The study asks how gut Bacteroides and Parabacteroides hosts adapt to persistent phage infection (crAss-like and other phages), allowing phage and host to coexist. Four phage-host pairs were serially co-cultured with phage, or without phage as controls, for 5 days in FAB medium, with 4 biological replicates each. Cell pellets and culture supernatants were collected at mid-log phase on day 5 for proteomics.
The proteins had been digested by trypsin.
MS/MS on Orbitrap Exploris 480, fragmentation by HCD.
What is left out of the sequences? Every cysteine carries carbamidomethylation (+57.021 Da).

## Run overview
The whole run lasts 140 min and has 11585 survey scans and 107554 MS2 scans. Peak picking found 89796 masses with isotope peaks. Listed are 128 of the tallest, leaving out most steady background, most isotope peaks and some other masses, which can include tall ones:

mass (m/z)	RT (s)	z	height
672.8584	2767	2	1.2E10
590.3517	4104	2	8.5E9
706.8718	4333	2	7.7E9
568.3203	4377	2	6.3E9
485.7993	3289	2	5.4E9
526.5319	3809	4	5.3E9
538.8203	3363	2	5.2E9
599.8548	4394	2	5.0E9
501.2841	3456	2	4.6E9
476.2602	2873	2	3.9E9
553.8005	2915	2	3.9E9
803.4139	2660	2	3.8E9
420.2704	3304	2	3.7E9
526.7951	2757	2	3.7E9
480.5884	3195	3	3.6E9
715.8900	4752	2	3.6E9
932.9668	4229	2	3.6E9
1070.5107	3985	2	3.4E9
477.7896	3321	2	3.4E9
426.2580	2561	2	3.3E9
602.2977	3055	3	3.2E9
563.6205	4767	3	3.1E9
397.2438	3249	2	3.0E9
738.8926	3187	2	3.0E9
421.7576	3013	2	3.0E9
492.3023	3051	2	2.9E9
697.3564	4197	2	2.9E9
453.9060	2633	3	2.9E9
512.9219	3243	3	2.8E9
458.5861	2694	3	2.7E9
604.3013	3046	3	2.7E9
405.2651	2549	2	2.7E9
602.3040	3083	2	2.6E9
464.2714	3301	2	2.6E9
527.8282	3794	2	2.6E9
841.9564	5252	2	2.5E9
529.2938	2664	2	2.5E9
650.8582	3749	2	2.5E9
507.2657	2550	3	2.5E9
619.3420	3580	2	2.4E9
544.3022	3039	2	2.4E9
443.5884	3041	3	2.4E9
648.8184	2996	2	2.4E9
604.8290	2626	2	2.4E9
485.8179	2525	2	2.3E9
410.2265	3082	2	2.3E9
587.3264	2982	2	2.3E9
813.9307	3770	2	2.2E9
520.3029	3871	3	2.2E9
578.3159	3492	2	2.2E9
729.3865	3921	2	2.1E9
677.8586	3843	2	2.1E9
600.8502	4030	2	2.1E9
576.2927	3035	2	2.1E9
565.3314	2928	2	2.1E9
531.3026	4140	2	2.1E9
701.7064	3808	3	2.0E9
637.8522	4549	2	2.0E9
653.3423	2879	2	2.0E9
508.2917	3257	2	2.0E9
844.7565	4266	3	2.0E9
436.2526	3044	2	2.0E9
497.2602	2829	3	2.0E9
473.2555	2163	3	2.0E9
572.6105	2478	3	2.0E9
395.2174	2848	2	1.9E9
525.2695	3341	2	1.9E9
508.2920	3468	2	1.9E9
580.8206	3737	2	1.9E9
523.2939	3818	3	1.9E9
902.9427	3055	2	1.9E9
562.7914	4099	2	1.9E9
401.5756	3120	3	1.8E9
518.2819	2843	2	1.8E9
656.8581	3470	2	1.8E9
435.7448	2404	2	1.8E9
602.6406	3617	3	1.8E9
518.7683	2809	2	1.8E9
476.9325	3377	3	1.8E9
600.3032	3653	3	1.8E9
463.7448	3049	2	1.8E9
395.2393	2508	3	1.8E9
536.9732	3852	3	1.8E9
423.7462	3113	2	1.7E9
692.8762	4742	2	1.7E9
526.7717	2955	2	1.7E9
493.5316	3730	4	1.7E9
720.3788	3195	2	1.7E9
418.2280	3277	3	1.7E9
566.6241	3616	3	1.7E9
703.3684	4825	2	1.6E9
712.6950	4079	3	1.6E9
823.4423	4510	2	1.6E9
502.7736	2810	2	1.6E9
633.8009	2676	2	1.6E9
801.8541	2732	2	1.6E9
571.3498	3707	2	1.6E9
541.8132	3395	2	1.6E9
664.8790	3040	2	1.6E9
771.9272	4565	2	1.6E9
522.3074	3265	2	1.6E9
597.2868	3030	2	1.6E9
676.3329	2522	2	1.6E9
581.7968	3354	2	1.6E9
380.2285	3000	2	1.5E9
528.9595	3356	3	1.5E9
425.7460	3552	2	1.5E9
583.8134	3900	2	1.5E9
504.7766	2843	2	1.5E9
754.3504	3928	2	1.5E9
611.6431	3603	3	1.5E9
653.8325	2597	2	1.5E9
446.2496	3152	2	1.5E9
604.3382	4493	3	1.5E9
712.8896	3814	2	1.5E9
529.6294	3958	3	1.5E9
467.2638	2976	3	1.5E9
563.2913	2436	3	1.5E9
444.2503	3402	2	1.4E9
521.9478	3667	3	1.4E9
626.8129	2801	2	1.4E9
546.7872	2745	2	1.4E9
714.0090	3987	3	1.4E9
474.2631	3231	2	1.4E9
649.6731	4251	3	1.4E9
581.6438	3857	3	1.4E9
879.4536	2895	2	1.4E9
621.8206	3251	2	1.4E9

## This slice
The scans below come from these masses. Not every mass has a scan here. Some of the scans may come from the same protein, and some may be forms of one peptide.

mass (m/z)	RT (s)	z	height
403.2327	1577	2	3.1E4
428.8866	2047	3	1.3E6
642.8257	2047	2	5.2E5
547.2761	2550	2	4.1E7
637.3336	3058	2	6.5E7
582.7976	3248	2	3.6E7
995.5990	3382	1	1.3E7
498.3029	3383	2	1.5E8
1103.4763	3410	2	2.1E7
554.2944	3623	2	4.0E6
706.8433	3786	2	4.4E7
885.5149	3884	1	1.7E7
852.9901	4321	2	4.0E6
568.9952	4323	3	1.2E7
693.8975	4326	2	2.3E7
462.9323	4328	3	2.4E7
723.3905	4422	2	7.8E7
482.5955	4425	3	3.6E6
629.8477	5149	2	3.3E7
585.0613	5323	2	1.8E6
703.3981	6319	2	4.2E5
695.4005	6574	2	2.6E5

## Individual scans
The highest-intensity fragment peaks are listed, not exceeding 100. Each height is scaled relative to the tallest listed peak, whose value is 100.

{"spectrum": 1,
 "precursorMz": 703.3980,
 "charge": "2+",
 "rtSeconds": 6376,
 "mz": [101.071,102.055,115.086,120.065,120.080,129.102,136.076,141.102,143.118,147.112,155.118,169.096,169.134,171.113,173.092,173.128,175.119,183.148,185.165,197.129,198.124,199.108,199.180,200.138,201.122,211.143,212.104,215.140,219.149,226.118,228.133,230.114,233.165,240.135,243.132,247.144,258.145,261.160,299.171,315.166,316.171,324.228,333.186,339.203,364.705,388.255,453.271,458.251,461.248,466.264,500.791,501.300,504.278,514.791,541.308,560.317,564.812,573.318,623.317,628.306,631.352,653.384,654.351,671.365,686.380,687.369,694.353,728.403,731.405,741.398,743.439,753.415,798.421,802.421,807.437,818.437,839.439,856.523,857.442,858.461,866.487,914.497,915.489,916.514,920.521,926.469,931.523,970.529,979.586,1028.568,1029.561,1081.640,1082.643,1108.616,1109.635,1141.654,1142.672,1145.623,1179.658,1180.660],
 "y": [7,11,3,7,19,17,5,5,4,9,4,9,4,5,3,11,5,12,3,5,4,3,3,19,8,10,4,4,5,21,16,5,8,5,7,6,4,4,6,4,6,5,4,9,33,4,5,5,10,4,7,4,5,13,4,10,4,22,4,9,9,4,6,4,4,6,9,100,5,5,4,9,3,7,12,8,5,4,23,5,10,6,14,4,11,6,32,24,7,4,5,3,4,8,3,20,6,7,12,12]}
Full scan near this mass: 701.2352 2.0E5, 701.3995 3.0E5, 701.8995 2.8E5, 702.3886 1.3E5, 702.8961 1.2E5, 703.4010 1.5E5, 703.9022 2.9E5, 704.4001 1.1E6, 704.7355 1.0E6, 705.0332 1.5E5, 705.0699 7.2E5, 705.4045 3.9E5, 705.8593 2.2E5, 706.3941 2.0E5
Identified fragments: y1 +R (175.119), y5 (623.317), y6 +A (694.353), y7 +L (807.437), y8 +I (920.521), y10 +PQ (1145.623), y10²⁺ (573.318), b2 +IF (261.160), y7-CH4SO (743.439), y8-CH4SO (856.523), y10-CH4SO (1081.640), y10-NH3²⁺ (564.812), a2 (233.165), imm. Q (101.071), imm. F (120.080), y10-CH4SO M+1 (1082.643)
Best match: IFPQILAVM[Oxidation]TTR
Assignment confidence: 0.90
Could also be: none
Source protein: Glycine dehydrogenase (decarboxylating) (gcvP, A0A6N2SGA2, Bacteroides intestinalis)

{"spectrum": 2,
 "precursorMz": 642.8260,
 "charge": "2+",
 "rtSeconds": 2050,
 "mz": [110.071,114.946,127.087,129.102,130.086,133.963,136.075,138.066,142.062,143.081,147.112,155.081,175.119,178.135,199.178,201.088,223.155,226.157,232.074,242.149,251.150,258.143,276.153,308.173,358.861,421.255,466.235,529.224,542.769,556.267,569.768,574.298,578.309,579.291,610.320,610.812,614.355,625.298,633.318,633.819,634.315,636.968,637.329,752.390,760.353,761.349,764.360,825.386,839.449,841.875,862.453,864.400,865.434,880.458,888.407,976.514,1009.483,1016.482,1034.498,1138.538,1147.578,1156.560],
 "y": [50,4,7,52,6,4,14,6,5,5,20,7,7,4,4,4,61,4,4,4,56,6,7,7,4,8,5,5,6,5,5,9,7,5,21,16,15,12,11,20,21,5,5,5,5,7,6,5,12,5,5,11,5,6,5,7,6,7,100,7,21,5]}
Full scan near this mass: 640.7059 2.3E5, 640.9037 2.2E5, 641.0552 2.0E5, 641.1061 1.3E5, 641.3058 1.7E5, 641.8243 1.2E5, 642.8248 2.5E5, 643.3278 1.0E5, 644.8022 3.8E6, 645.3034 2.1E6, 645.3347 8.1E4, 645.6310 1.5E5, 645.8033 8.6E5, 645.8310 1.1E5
Identified fragments: y1 +K (147.112), y2 +E (276.153), y7 (864.400), y9 +GI (1034.498), y10 +I (1147.578), y10²⁺ (574.298), b2 +HI (251.150), b3 +G (308.173), b4 +I (421.255), b6 +SE (637.329), b8 +KD (880.458), b9 +E (1009.483), b10 +E (1138.538), b10²⁺ (569.768), y1-H2O (129.102), y1-NH3 (130.086), y2-H2O (258.143), y9-H2O (1016.482), b8-H2O (862.453), a2 (223.155), parent-H2O²⁺ (633.819), parent-NH3²⁺ (634.315), imm. H (110.071)
Best match: HIGISEKDEEK
Assignment confidence: 0.99
Could also be: none
Source protein: Glycine dehydrogenase (decarboxylating) (gcvP, A0A6N2SGA2, Bacteroides intestinalis)

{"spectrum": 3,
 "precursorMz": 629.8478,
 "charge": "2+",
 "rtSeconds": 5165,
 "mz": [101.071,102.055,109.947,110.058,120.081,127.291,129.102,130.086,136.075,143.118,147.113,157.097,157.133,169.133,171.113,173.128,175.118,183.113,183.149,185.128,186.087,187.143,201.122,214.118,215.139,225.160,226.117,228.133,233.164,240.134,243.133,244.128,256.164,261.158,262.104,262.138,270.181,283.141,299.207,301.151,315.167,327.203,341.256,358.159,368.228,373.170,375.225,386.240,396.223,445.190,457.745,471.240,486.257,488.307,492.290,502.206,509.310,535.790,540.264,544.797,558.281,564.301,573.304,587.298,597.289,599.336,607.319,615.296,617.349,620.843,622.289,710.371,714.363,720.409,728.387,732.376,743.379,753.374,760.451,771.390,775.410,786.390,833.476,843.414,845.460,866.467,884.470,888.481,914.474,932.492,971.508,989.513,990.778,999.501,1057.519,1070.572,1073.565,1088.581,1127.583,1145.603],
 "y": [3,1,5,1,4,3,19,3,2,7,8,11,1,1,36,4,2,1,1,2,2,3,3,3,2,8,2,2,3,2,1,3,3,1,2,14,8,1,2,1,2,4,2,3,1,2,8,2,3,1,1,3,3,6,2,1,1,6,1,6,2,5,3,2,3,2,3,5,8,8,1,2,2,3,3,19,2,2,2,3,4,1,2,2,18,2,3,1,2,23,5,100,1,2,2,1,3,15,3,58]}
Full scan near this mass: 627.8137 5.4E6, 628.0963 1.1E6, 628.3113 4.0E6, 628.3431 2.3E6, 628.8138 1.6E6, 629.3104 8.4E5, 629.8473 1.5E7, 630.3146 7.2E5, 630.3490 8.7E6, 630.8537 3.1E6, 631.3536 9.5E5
Identified fragments: y1 +K (147.113), y2 +D (262.138), y3 +I (375.225), y4 +L (488.307), y5 +E (617.349), y6 +D (732.376), y7 +L (845.460), y8 +S (932.492), y9 +G (989.513), y10 +V (1088.581), y10²⁺ (544.797), y11 +G (1145.603), y11²⁺ (573.304), b2 +IG (171.113), b3 +V (270.181), b4 +G (327.203), b8 (771.390), b9 +L (884.470), y1-H2O (129.102), y1-NH3 (130.086), y2-H2O (244.128), y5-H2O (599.336), y6-H2O (714.363), y8-H2O (914.474), y8-H2O²⁺ (457.745), y9-H2O (971.508), y9-H2O²⁺ (486.257), y10-H2O (1070.572), y10-H2O²⁺ (535.790), y11-H2O (1127.583), y11-H2O²⁺ (564.301), b5-H2O (396.223), b6-H2O (509.310), b8-H2O (753.374), b9-H2O (866.467), a2 (143.118), a4 (299.207), parent-H2O²⁺ (620.843), internal-GV (157.097), internal-SL-CO (173.128), internal-SL-H2O (183.113), internal-SL (201.122), internal-GVG (214.118), internal-EL-CO (215.139), internal-EL (243.133), internal-GVGS (301.151), internal-LDE (358.159), internal-GSLD (373.170), internal-SLDE (445.190), imm. E (102.055)
Best match: IGVGSLDELIDK
Assignment confidence: 0.99
Could also be: none
Source protein: Glycine dehydrogenase (decarboxylating) (gcvP, A0A6N2SGA2, Bacteroides intestinalis)

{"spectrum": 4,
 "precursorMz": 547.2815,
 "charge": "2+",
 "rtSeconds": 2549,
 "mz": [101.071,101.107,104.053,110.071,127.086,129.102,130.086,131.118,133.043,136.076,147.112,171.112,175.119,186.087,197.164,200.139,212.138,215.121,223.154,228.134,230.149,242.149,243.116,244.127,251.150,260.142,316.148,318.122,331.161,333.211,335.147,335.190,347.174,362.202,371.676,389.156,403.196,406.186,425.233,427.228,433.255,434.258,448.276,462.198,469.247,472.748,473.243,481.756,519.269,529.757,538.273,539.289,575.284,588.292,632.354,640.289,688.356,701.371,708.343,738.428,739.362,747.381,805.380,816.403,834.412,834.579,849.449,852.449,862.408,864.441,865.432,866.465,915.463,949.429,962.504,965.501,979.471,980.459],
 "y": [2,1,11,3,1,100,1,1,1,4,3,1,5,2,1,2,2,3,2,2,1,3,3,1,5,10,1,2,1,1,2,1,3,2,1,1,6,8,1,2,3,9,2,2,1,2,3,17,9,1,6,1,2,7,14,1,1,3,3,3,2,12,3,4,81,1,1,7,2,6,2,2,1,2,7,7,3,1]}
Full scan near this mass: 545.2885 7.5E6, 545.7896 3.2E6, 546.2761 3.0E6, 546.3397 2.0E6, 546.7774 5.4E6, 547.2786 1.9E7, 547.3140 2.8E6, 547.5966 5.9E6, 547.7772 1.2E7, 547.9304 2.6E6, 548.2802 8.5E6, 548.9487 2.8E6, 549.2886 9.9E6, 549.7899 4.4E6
Identified fragments: y1 +R (175.119), y2 +C (335.147), y3 +A (406.186), y4 +L (519.269), y5 +L (632.354), y6 +D (747.381), y7 +S (834.412), y8 +K (962.504), y8²⁺ (481.756), b2 +MK (260.142), b3 +S (347.174), b4 +D (462.198), b5 +L (575.284), y2-NH3 (318.122), y3-NH3 (389.156), y7-H2O (816.403), y8-H2O²⁺ (472.748), y8-NH3²⁺ (473.243), b2-NH3 (243.116), parent-H2O²⁺ (538.273), internal-SDL (316.148), internal-KSD (331.161), imm. K (101.107), imm. M (104.053), imm. C(cam) (133.043)
Best match: MKSDLLACR
Assignment confidence: 0.90
Could also be: none
Source protein: Glycine dehydrogenase (decarboxylating) (gcvP, A0A6N2SGA2, Bacteroides intestinalis)
Probably co-isolated: LQGQYTSGPCSVSQK, charge 3, m/z 547.26; its peaks: y1 (147.112), b2 (242.149), y3 (362.202), b4 (427.228), y7 (805.380), y8 (862.408)

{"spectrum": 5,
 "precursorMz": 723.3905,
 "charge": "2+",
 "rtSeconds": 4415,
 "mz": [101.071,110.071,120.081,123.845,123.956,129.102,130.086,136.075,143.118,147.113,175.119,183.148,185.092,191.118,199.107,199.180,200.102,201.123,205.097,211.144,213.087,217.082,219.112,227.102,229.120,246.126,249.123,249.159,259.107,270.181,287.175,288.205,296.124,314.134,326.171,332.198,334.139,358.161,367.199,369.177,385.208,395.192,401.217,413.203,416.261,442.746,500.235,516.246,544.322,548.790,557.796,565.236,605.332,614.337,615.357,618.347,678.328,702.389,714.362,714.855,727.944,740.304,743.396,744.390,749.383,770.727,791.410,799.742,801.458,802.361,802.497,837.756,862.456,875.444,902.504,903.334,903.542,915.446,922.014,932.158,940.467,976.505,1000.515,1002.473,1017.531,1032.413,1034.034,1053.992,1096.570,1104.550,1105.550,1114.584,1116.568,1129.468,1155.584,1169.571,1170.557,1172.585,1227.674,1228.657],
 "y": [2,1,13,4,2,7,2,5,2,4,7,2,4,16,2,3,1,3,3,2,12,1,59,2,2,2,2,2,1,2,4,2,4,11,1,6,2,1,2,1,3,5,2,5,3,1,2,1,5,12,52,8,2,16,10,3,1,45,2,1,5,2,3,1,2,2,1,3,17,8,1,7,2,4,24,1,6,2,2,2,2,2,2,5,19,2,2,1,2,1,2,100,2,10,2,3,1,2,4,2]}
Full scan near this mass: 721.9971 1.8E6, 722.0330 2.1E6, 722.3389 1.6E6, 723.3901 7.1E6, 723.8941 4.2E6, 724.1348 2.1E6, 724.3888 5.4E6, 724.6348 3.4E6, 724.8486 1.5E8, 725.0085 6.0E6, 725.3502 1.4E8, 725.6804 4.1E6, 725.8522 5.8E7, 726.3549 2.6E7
Identified fragments: y1 +R (175.119), y2 +I (288.205), y3 +Q (416.261), y4 +Q (544.322), y5 +A (615.357), y6 +S (702.389), y7 +V (801.458), y8 +T (902.504), y9 +D (1017.531), y10 +P (1114.584), y10²⁺ (557.796), y11 +L (1227.674), y11²⁺ (614.337), b2 +FA (219.112), b3 +L (332.198), b7 (744.390), y8-H2O²⁺ (442.746), y10-H2O (1096.570), y10-H2O²⁺ (548.790), y11-H2O²⁺ (605.332), a2 (191.118), internal-LP-CO (183.148), internal-PD-CO (185.092), internal-AQ (200.102), internal-TV (201.123), internal-LP (211.144), internal-PD (213.087), internal-DT (217.082), internal-PDT-H2O (296.124), internal-PDT (314.134), internal-LPD (326.171), internal-PDTV (413.203), internal-PDTVS (500.235), imm. Q (101.071), imm. F (120.081)
Best match: FALPDTVSAQQIR
Assignment confidence: 0.99
Could also be: none
Source protein: Glycine dehydrogenase (decarboxylating) (gcvP, A0A6N2SGA2, Bacteroides intestinalis)

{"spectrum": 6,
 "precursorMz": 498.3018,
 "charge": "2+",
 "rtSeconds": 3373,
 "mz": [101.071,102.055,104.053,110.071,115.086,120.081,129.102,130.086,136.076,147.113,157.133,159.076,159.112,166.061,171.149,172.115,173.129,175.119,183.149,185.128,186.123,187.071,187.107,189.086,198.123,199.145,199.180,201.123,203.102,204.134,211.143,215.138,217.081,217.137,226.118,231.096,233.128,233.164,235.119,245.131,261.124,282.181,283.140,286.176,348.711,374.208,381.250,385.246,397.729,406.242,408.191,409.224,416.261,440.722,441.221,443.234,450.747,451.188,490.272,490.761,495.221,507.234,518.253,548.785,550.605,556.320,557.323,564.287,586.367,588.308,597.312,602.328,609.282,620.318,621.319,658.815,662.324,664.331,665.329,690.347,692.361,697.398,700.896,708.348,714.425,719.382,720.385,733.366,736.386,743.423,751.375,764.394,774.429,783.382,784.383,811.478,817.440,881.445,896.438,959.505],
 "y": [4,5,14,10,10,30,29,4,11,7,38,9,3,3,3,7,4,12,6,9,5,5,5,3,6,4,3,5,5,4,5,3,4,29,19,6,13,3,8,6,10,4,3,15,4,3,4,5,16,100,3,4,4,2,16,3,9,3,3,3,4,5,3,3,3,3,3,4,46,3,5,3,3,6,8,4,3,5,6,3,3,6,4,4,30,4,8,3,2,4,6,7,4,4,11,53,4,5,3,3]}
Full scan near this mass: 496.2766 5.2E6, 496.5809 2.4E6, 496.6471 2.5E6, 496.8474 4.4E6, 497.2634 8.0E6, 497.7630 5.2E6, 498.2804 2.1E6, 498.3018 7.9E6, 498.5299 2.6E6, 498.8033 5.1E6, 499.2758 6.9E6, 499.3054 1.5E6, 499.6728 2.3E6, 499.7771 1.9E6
Identified fragments: y1 +R (175.119), y3 +QI (416.261), y5 +GI (586.367), y6 +Q (714.425), y7 +P (811.478), y7²⁺ (406.242), b2 +AI (185.128), b3 +P (282.181), y6-NH3 (697.398), y7-NH3²⁺ (397.729), a2 (157.133), internal-PQG (283.140), imm. Q (101.071)
Best match: AIPQGIQIR
Assignment confidence: 0.99
Could also be: none
Source protein: Glycine dehydrogenase (decarboxylating) (gcvP, A0A6N2SGA2, Bacteroides intestinalis)
Probably co-isolated: LPYLANM[Oxidation]R, charge 2, m/z 497.26; its peaks: b2 (211.143), b3 (374.208), y4 (507.234), y5 (620.318), y6 (783.382)

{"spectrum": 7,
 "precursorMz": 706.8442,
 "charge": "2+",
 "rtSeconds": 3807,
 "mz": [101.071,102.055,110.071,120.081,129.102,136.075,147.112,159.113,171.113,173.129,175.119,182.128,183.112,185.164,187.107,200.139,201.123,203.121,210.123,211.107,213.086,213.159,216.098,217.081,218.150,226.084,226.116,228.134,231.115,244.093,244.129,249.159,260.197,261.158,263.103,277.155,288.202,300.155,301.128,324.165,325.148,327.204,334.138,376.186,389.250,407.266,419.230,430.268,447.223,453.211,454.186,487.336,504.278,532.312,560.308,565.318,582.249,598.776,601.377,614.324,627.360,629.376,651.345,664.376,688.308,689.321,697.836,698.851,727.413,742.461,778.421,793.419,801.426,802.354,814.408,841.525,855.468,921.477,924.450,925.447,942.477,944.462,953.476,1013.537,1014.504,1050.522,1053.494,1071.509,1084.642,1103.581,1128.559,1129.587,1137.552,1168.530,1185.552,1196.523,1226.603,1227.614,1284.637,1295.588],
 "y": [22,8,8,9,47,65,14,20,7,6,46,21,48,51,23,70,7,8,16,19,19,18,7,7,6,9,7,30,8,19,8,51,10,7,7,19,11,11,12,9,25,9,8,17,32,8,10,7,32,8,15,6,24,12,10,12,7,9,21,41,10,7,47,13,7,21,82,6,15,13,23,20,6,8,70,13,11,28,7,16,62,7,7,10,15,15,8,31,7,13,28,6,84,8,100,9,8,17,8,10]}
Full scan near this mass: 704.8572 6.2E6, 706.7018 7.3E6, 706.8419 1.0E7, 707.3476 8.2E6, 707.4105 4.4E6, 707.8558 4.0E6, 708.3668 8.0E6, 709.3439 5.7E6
Identified fragments: y1 +R (175.119), y2 +L (288.202), y3 +T (389.250), y4 +D (504.278), y5 +F (651.345), y6 +Y (814.408), y8 +EQ (1071.509), y9 +N (1185.552), b2 +QV (228.134), y7-H2O (924.450), y7-NH3 (925.447), y8-H2O (1053.494), y9-NH3 (1168.530), b2-H2O (210.123), b2-NH3 (211.107), b3-H2O (324.165), b3-NH3 (325.148), b4-H2O (453.211), b5-NH3 (582.249), a1 (101.071), a2 (200.139), parent-H2O²⁺ (697.836), internal-NE-CO (216.098), internal-DT (217.081), internal-NE-H2O (226.084), internal-NE (244.093), internal-FD (263.103), imm. E (102.055), imm. F (120.081), imm. Y (136.075)
Best match: QVNEQYFDTLR
Assignment confidence: 0.99
Could also be: none
Source protein: Glycine dehydrogenase (decarboxylating) (gcvP, A0A6N2SGA2, Bacteroides intestinalis)

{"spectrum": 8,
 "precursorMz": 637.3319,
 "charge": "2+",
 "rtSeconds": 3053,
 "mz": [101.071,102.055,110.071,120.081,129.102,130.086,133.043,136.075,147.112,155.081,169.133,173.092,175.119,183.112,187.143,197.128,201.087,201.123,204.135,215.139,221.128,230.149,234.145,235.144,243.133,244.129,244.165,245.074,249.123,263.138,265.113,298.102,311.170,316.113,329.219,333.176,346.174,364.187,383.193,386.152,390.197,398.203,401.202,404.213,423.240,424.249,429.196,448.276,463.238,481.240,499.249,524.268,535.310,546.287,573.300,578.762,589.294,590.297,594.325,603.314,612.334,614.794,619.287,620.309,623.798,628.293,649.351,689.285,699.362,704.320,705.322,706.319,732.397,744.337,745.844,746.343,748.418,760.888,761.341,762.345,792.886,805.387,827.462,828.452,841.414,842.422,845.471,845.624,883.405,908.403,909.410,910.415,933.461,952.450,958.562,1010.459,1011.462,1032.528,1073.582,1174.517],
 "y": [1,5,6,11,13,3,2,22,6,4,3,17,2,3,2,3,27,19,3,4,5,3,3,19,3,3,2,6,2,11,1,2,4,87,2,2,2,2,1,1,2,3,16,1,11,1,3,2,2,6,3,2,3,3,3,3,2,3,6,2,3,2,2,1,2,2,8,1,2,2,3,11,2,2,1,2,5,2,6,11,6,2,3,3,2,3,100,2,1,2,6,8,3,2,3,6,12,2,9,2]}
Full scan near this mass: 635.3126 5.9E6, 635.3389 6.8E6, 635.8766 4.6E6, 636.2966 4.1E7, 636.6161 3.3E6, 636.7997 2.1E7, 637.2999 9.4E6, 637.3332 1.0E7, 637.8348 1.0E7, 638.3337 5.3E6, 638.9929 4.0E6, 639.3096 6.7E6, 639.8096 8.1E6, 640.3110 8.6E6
Identified fragments: y1 +K (147.112), y2 +S (234.145), y4 +TI (448.276), y5 +S (535.310), y6 +N (649.351), y7 +V (748.418), y8 +P (845.471), y8²⁺ (423.240), y9 +I (958.562), y10 +D (1073.582), b2 +AE (201.087), b3 +D (316.113), b4 +I (429.196), y1-H2O (129.102), y1-NH3 (130.086), y3-H2O (329.219), y8-H2O (827.462), y8-NH3 (828.452), b3-H2O (298.102), b9-NH3 (910.415), a2 (173.092), a4 (401.202), internal-PV-CO (169.133), internal-IS-H2O (183.112), internal-TI-CO (187.143), internal-PV (197.128), internal-IS (201.123), internal-TI (215.139), internal-ED (245.074), internal-PVN (311.170), internal-PVNS (398.203), internal-PVNST (499.249), internal-PVNSTI (612.334), imm. E (102.055)
Best match: AEDIPVNSTISK
Assignment confidence: 0.99
Could also be: none
Source protein: Glycine dehydrogenase (decarboxylating) (gcvP, A0A6N2SGA2, Bacteroides intestinalis)

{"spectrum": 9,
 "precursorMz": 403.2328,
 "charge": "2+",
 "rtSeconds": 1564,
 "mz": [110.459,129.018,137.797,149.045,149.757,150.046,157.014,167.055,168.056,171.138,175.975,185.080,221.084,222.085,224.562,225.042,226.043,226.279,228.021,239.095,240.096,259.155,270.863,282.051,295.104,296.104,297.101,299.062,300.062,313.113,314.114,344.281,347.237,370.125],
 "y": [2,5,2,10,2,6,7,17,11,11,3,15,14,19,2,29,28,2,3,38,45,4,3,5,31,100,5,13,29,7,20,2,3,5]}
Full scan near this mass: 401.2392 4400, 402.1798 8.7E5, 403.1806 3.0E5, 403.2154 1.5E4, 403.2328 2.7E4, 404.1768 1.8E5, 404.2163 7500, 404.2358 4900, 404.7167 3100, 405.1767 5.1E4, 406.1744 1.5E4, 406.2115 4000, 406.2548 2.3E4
Identified fragments: no assignments
Best match: not identified

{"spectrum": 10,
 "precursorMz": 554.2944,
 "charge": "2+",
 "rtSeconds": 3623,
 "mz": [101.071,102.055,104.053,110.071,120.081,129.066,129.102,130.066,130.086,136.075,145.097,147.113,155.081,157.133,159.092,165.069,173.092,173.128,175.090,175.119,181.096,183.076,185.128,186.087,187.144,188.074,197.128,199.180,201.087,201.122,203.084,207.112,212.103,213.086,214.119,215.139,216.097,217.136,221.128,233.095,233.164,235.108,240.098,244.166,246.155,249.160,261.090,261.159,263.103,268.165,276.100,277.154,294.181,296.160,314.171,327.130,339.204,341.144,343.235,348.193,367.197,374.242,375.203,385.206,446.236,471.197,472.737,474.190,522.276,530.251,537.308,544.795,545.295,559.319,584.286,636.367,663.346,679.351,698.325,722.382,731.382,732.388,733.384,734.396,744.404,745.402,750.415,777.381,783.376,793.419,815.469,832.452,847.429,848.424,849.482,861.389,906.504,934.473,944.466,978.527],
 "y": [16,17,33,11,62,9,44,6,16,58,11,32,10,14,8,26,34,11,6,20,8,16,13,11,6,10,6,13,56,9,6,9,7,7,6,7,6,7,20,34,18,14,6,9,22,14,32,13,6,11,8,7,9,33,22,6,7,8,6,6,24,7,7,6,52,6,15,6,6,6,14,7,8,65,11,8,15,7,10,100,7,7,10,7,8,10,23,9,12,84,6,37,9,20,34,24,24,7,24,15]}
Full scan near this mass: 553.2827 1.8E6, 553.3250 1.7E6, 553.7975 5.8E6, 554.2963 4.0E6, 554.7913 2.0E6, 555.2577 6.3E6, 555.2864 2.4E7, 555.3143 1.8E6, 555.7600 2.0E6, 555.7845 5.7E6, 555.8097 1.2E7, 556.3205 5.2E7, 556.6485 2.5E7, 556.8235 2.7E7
Identified fragments: y1 +R (175.119), y2 +A (246.155), y4 +AE (446.236), y5 +I (559.319), y6 +Y (722.382), y7 +A (793.419), y8 +L (906.504), b2 +EA (201.087), b3 +L (314.171), b4 +A (385.206), b7 +YIA (732.388), b2-H2O (183.076), b3-H2O (296.160), b4-H2O (367.197), a1 (102.055), a2 (173.092), parent-H2O²⁺ (544.795), internal-LAY (348.193), imm. Y (136.075), parent-H2O²⁺ M+1 (545.295)
Best match: EALAYIAEAR isolated at M+1
Assignment confidence: 0.90
Could also be: none
Probably co-isolated: MEVNVYNIK, charge 2, m/z 555.29; its peaks: y1 (147.113), b2 (261.090), y3 (374.242), y5 (636.367), y6 (750.415), y7 (849.482), y8 (978.527)

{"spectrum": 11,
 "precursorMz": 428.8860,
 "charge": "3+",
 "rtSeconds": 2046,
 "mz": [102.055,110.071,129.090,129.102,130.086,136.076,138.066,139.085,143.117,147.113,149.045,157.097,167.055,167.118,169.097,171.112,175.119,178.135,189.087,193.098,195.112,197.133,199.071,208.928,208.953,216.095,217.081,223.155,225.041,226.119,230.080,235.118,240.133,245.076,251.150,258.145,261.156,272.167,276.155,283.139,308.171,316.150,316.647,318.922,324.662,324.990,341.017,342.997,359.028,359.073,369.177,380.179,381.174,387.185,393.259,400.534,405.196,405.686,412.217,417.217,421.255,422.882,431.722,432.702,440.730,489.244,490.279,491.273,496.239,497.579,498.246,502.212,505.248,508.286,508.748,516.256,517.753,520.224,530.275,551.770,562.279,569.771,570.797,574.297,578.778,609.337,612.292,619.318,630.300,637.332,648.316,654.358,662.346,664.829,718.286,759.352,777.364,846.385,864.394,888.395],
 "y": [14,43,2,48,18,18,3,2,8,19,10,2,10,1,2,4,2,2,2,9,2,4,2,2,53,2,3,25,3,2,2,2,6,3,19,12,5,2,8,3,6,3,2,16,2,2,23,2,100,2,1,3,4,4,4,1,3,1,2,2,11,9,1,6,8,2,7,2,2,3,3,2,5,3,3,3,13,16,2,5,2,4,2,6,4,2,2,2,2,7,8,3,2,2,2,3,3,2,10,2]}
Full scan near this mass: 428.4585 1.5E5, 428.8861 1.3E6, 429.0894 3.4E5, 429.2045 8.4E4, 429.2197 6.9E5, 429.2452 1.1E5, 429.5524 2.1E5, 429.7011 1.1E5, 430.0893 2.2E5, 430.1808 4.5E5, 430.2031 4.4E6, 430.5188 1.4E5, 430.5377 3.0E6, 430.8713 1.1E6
Same neutral mass as scan 2, in a different charge state and at about the same time. The peaks in common include scan 2's b3, b4, b6, b10²⁺, y1, y2, y7 and y10²⁺.
Identified fragments: y1 +K (147.113), y2 +E (276.155), y3 +E (405.196), y4 +D (520.224), y5 +K (648.316), y5²⁺ (324.662), y6 +E (777.364), y7 +S (864.394), y7²⁺ (432.702), y8²⁺ +I (489.244), y9²⁺ +G (517.753), y10²⁺ +I (574.297), b2 +HI (251.150), b3 +G (308.171), b4 +I (421.255), b5 +S (508.286), b6 +E (637.332), b8²⁺ +KD (440.730), b9²⁺ +E (505.248), b10²⁺ +E (569.771), y1-H2O (129.102), y1-NH3 (130.086), y2-H2O (258.145), y3-H2O (387.185), y4-H2O (502.212), y5-H2O (630.300), y5-NH3²⁺ (316.150), y6-H2O (759.352), y6-H2O²⁺ (380.179), y7-H2O (846.385), y9-H2O²⁺ (508.748), b5-H2O (490.279), b6-H2O (619.318), b8-H2O²⁺ (431.722), b9-H2O²⁺ (496.239), a2 (223.155), a4 (393.259), a6 (609.337), parent-H2O³⁺ (422.882), internal-IG-CO (143.117), internal-IG (171.112), internal-SE-CO (189.087), internal-SE-H2O (199.071), internal-SE (217.081), internal-DE (245.076), imm. E (102.055), imm. H (110.071)
Best match: HIGISEKDEEK
Assignment confidence: 0.99
Could also be: none
Source protein: Glycine dehydrogenase (decarboxylating) (gcvP, A0A6N2SGA2, Bacteroides intestinalis)

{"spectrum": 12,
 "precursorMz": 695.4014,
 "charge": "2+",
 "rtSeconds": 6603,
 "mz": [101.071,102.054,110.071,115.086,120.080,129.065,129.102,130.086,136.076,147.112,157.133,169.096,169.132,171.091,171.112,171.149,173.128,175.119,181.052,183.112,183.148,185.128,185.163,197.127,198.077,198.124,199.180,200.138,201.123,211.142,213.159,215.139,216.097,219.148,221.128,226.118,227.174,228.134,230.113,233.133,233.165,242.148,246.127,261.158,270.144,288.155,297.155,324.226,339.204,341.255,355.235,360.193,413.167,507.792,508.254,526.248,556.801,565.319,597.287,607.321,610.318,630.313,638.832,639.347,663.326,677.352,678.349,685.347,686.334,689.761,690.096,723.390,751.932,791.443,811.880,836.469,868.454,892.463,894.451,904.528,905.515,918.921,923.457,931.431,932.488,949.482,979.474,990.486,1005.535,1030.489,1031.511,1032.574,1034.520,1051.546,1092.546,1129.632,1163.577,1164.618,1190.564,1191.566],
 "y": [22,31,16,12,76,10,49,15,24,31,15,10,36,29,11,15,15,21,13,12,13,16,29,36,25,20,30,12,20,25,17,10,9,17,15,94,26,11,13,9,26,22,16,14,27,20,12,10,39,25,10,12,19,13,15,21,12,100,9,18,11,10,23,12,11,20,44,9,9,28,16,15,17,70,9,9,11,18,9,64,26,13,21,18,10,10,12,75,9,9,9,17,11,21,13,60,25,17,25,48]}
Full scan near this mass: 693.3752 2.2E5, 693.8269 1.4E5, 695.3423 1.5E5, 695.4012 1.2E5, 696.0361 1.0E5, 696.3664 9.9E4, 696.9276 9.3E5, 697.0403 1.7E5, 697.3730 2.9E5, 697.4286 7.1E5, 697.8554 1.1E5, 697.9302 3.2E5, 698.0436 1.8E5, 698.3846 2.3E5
Relative to scan 1, the neutral mass is about 15.99 Da lighter. Shared peaks include that scan's b2 and y1. Moved by the same mass: that scan's y5 to 607.321, y6 to 678.349, y7 to 791.443, y8 to 904.528, y10 to 1129.632.
Identified fragments: y1 +R (175.119), y4 +MTT (508.254), y5 +V (607.321), y6 +A (678.349), y7 +L (791.443), y8 +I (904.528), y9 +Q (1032.574), y10 +P (1129.632), y10²⁺ (565.319), b2 +IF (261.158), y3-NH3 (360.193), y9-H2O²⁺ (507.792), y10-NH3²⁺ (556.801), a2 (233.165), internal-PQI (339.204), internal-QIL (355.235), imm. Q (101.071), imm. F (120.080)
Best match: IFPQILAVMTTR
Assignment confidence: 0.99
Could also be: none
Source protein: Glycine dehydrogenase (decarboxylating) (gcvP, A0A6N2SGA2, Bacteroides intestinalis)

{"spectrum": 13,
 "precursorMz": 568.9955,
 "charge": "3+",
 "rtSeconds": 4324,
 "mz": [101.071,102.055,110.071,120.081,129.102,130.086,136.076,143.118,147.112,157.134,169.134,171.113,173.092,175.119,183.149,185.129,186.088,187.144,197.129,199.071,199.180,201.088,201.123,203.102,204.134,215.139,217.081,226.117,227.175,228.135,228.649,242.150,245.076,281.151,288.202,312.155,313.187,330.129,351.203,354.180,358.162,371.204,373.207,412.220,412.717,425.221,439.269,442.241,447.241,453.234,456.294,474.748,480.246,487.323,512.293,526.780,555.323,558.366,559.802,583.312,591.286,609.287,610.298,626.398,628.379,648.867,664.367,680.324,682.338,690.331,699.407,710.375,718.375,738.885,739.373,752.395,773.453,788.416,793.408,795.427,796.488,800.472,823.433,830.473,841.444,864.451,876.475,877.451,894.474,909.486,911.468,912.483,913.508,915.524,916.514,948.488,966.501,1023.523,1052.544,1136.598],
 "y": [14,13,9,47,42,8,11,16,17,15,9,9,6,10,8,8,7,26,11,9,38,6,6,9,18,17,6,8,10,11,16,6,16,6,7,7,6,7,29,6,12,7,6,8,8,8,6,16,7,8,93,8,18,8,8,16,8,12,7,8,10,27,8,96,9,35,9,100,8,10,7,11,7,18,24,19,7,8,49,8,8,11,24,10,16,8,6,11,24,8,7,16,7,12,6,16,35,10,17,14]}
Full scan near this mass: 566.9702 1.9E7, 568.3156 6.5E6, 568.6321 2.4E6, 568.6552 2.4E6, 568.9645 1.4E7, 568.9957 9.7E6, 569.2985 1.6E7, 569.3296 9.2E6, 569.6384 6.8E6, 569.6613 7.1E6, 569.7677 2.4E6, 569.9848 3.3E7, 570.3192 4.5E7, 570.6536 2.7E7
Identified fragments: y1 +R (175.119), y4 +PLA (456.294), y4²⁺ (228.649), y6 +GL (626.398), b3 +AGV (228.135), b10 (909.486), b11 +G (966.501), b13 +IG (1136.598), y4-NH3 (439.269), b11-H2O (948.488), b11-H2O²⁺ (474.748), b13-H2O²⁺ (559.802), a2 (101.071), imm. H (110.071)
Best match: AGVLHSVSGTGIGLPLAR
Assignment confidence: 0.90
Could also be: none
Source protein: histidine kinase (todS_24, A0A6N2WWS8, Bacteroides intestinalis)
Probably co-isolated: EDLLKGNAAIAEEFGK, charge 3, m/z 568.96; its peaks: y1 (147.112), y2 (204.134), b2 (245.076), y3 (351.203), b3 (358.162), y4 (480.246), y5 (609.287), y6 (680.324), y7 (793.408), b8 (841.444), y8 (864.451), b9 (912.483)

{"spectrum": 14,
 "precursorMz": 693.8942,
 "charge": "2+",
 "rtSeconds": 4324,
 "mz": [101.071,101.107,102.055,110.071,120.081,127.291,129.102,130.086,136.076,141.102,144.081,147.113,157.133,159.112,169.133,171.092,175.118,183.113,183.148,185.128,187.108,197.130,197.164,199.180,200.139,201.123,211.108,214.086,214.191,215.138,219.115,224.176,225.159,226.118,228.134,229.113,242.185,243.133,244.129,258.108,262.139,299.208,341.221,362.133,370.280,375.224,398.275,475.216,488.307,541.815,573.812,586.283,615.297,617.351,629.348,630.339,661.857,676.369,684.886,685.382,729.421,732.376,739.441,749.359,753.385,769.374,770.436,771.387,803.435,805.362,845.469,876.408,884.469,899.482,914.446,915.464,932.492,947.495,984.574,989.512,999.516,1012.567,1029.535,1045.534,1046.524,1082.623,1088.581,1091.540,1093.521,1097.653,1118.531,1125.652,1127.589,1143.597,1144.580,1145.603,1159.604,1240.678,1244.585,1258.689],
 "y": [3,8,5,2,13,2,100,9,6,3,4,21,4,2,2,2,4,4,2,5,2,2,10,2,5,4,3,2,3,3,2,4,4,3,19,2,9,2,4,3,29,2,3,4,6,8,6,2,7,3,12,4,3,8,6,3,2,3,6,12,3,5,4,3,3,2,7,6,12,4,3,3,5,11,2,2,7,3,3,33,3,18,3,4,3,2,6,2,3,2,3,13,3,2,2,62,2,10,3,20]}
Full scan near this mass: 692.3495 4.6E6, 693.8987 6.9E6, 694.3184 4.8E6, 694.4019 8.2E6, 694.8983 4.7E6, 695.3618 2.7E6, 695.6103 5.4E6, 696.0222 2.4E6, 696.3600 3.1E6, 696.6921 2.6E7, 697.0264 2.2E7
Compared with scan 3, this peptide measures about 128.09 Da heavier. Shared peaks include that scan's y3, y4, y5, y6, y8, y9, y10 and y11. Shifted by that mass: scan 3's b2 to 299.208 (b3 here), b3 to 398.275 (b4 here), b8 to 899.482 (b9 here), b9 to 1012.567 (b10 here).
Identified fragments: y1 +K (147.113), y2 +D (262.139), y3 +I (375.224), y4 +L (488.307), y5 +E (617.351), y6 +D (732.376), y8 +SL (932.492), y9 +G (989.512), y10 +V (1088.581), y11 +G (1145.603), y12 +I (1258.689), b2 +KI (242.185), b3 +G (299.208), b4 +V (398.275), b8 (770.436), b9 +E (899.482), b10 +L (1012.567), b11 +I (1125.652), b12 +D (1240.678), y1-H2O (129.102), y1-NH3 (130.086), y2-H2O (244.129), y8-NH3 (915.464), y11-H2O (1127.589), b2-H2O (224.176), b2-NH3 (225.159), a1 (101.107), a2 (214.191), a4 (370.280), a10 (984.574), a11 (1097.653), parent-H2O²⁺ (684.886), parent-NH3²⁺ (685.382), internal-SL-H2O (183.113), internal-SL (201.123), internal-EL-CO (215.138), internal-EL (243.133), imm. E (102.055)
Best match: KIGVGSLDELIDK
Assignment confidence: 0.99
Could also be: none
Source protein: Glycine dehydrogenase (decarboxylating) (gcvP, A0A6N2SGA2, Bacteroides intestinalis)

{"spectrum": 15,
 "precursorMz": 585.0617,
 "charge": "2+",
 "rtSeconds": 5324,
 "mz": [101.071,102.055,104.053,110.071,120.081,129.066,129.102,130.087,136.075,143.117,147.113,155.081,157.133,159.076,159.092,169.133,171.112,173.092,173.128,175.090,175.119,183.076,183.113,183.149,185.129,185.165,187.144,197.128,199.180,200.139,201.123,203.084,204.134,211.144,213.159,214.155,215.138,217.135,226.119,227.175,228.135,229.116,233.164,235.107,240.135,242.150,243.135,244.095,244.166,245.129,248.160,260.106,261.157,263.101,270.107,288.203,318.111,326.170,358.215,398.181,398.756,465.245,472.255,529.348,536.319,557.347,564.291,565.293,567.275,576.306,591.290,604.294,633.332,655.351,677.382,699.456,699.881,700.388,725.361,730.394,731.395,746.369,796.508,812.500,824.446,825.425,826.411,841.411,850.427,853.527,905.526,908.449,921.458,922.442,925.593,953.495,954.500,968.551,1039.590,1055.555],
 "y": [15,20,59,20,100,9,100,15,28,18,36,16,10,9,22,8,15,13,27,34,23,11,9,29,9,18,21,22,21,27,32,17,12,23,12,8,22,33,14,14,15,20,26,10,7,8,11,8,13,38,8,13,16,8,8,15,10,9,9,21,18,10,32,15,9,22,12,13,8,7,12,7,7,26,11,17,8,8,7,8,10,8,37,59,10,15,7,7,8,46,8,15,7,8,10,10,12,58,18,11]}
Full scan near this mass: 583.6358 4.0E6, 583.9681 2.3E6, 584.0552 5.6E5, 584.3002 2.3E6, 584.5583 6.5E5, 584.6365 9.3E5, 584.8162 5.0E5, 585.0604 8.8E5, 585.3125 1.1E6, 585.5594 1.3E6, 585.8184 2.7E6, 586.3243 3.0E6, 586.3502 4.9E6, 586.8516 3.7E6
Identified fragments: no assignments
Best match: no peptide assigned
A peptide near this m/z would explain some peaks: MADGPLGGLLAR, charge 2, m/z 585.82; its peaks: y1 (175.119), b2 (203.084), b3 (318.111), y5 (529.348), y7 (699.456), y8 (796.508), y9 (853.527), y10 (968.551), y11 (1039.590)

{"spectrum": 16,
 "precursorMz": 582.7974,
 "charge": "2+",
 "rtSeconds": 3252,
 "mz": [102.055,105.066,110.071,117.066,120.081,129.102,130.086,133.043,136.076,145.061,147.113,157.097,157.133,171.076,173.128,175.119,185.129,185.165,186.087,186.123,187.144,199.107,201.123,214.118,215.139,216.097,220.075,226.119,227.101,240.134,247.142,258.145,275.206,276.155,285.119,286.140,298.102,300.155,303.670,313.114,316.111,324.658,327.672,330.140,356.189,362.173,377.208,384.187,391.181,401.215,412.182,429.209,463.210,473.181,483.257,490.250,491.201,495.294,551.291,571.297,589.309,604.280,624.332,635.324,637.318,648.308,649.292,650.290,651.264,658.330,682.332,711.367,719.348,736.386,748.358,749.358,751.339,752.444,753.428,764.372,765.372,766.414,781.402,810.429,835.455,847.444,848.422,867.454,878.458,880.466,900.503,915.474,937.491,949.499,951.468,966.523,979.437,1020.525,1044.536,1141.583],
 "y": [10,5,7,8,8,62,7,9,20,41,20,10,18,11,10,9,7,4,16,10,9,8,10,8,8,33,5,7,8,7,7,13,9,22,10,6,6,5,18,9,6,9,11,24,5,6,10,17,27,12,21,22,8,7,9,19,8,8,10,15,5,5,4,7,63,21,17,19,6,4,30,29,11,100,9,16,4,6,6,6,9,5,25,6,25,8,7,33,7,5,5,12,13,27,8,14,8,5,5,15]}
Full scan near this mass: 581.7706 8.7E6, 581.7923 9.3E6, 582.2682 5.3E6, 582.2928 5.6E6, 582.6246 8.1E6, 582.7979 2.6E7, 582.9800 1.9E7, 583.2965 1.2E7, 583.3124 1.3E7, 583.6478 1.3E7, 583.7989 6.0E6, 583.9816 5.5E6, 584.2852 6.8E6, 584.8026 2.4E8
Identified fragments: y1 +K (147.113), y2 +E (276.155), y3 +D (391.181), y4 +V (490.250), y5 +F (637.318), y6 +V (736.386), y7 +V (835.455), y8 +N (949.499), b2 +SG (145.061), b3 +A (216.097), b4 +N (330.140), b5 +V (429.209), y1-H2O (129.102), y1-NH3 (130.086), y2-H2O (258.145), b4-NH3 (313.114), b5-NH3 (412.182), a2 (117.066), a5 (401.215), internal-FVD (362.173), imm. E (102.055), imm. F (120.081)
Best match: SGANVVFVDEK
Assignment confidence: 0.99
Could also be: none
Source protein: Glycine dehydrogenase (decarboxylating) (gcvP, A0A6N2SGA2, Bacteroides intestinalis)
Probably co-isolated: SLVHNMVVGVSEGYKK, charge 3, m/z 582.98; its peaks: b2 (201.123), y2 (275.206), y4 (495.294), b5 (551.291), y5 (624.332), b6 (682.332), y6 (711.367), b7 (781.402), y8 (867.454), b8 (880.466), b9 (937.491), y9 (966.523)

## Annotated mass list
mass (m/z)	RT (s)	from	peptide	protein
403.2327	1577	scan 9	unknown	-
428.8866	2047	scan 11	HIGISEKDEEK	gcvP
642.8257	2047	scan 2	HIGISEKDEEK	gcvP
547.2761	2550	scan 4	MKSDLLACR	gcvP
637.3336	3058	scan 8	AEDIPVNSTISK	gcvP
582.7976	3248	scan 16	SGANVVFVDEK	gcvP
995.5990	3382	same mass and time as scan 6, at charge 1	AIPQGIQIR	gcvP
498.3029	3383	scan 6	AIPQGIQIR	gcvP
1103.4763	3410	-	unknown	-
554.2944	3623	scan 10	EALAYIAEAR isolated at M+1	-
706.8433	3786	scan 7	QVNEQYFDTLR	gcvP
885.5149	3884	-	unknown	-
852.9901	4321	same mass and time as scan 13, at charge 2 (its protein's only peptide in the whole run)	AGVLHSVSGTGIGLPLAR	histidine kinase (A0A6N2WWS8) (rests on one peptide)
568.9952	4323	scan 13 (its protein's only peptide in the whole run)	AGVLHSVSGTGIGLPLAR	histidine kinase (A0A6N2WWS8) (rests on one peptide)
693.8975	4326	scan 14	KIGVGSLDELIDK	gcvP
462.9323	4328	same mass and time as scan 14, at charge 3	KIGVGSLDELIDK	gcvP
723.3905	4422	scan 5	FALPDTVSAQQIR	gcvP
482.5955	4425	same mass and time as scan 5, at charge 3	FALPDTVSAQQIR	gcvP
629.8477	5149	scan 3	IGVGSLDELIDK	gcvP
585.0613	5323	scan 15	unknown	-
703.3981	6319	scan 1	IFPQILAVM[Oxidation]TTR	gcvP
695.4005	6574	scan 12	IFPQILAVMTTR	gcvP

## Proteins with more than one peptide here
- Scans 1, 2, 3, 4, 5, 6, 7, 8, 11, 12, 14 and 16: 10 peptides of Glycine dehydrogenase (decarboxylating) (gcvP, A0A6N2SGA2, Bacteroides intestinalis). These scans cover residues 1-20, 24-36, 164-195, 378-401 and 450-461 of its 949 residues.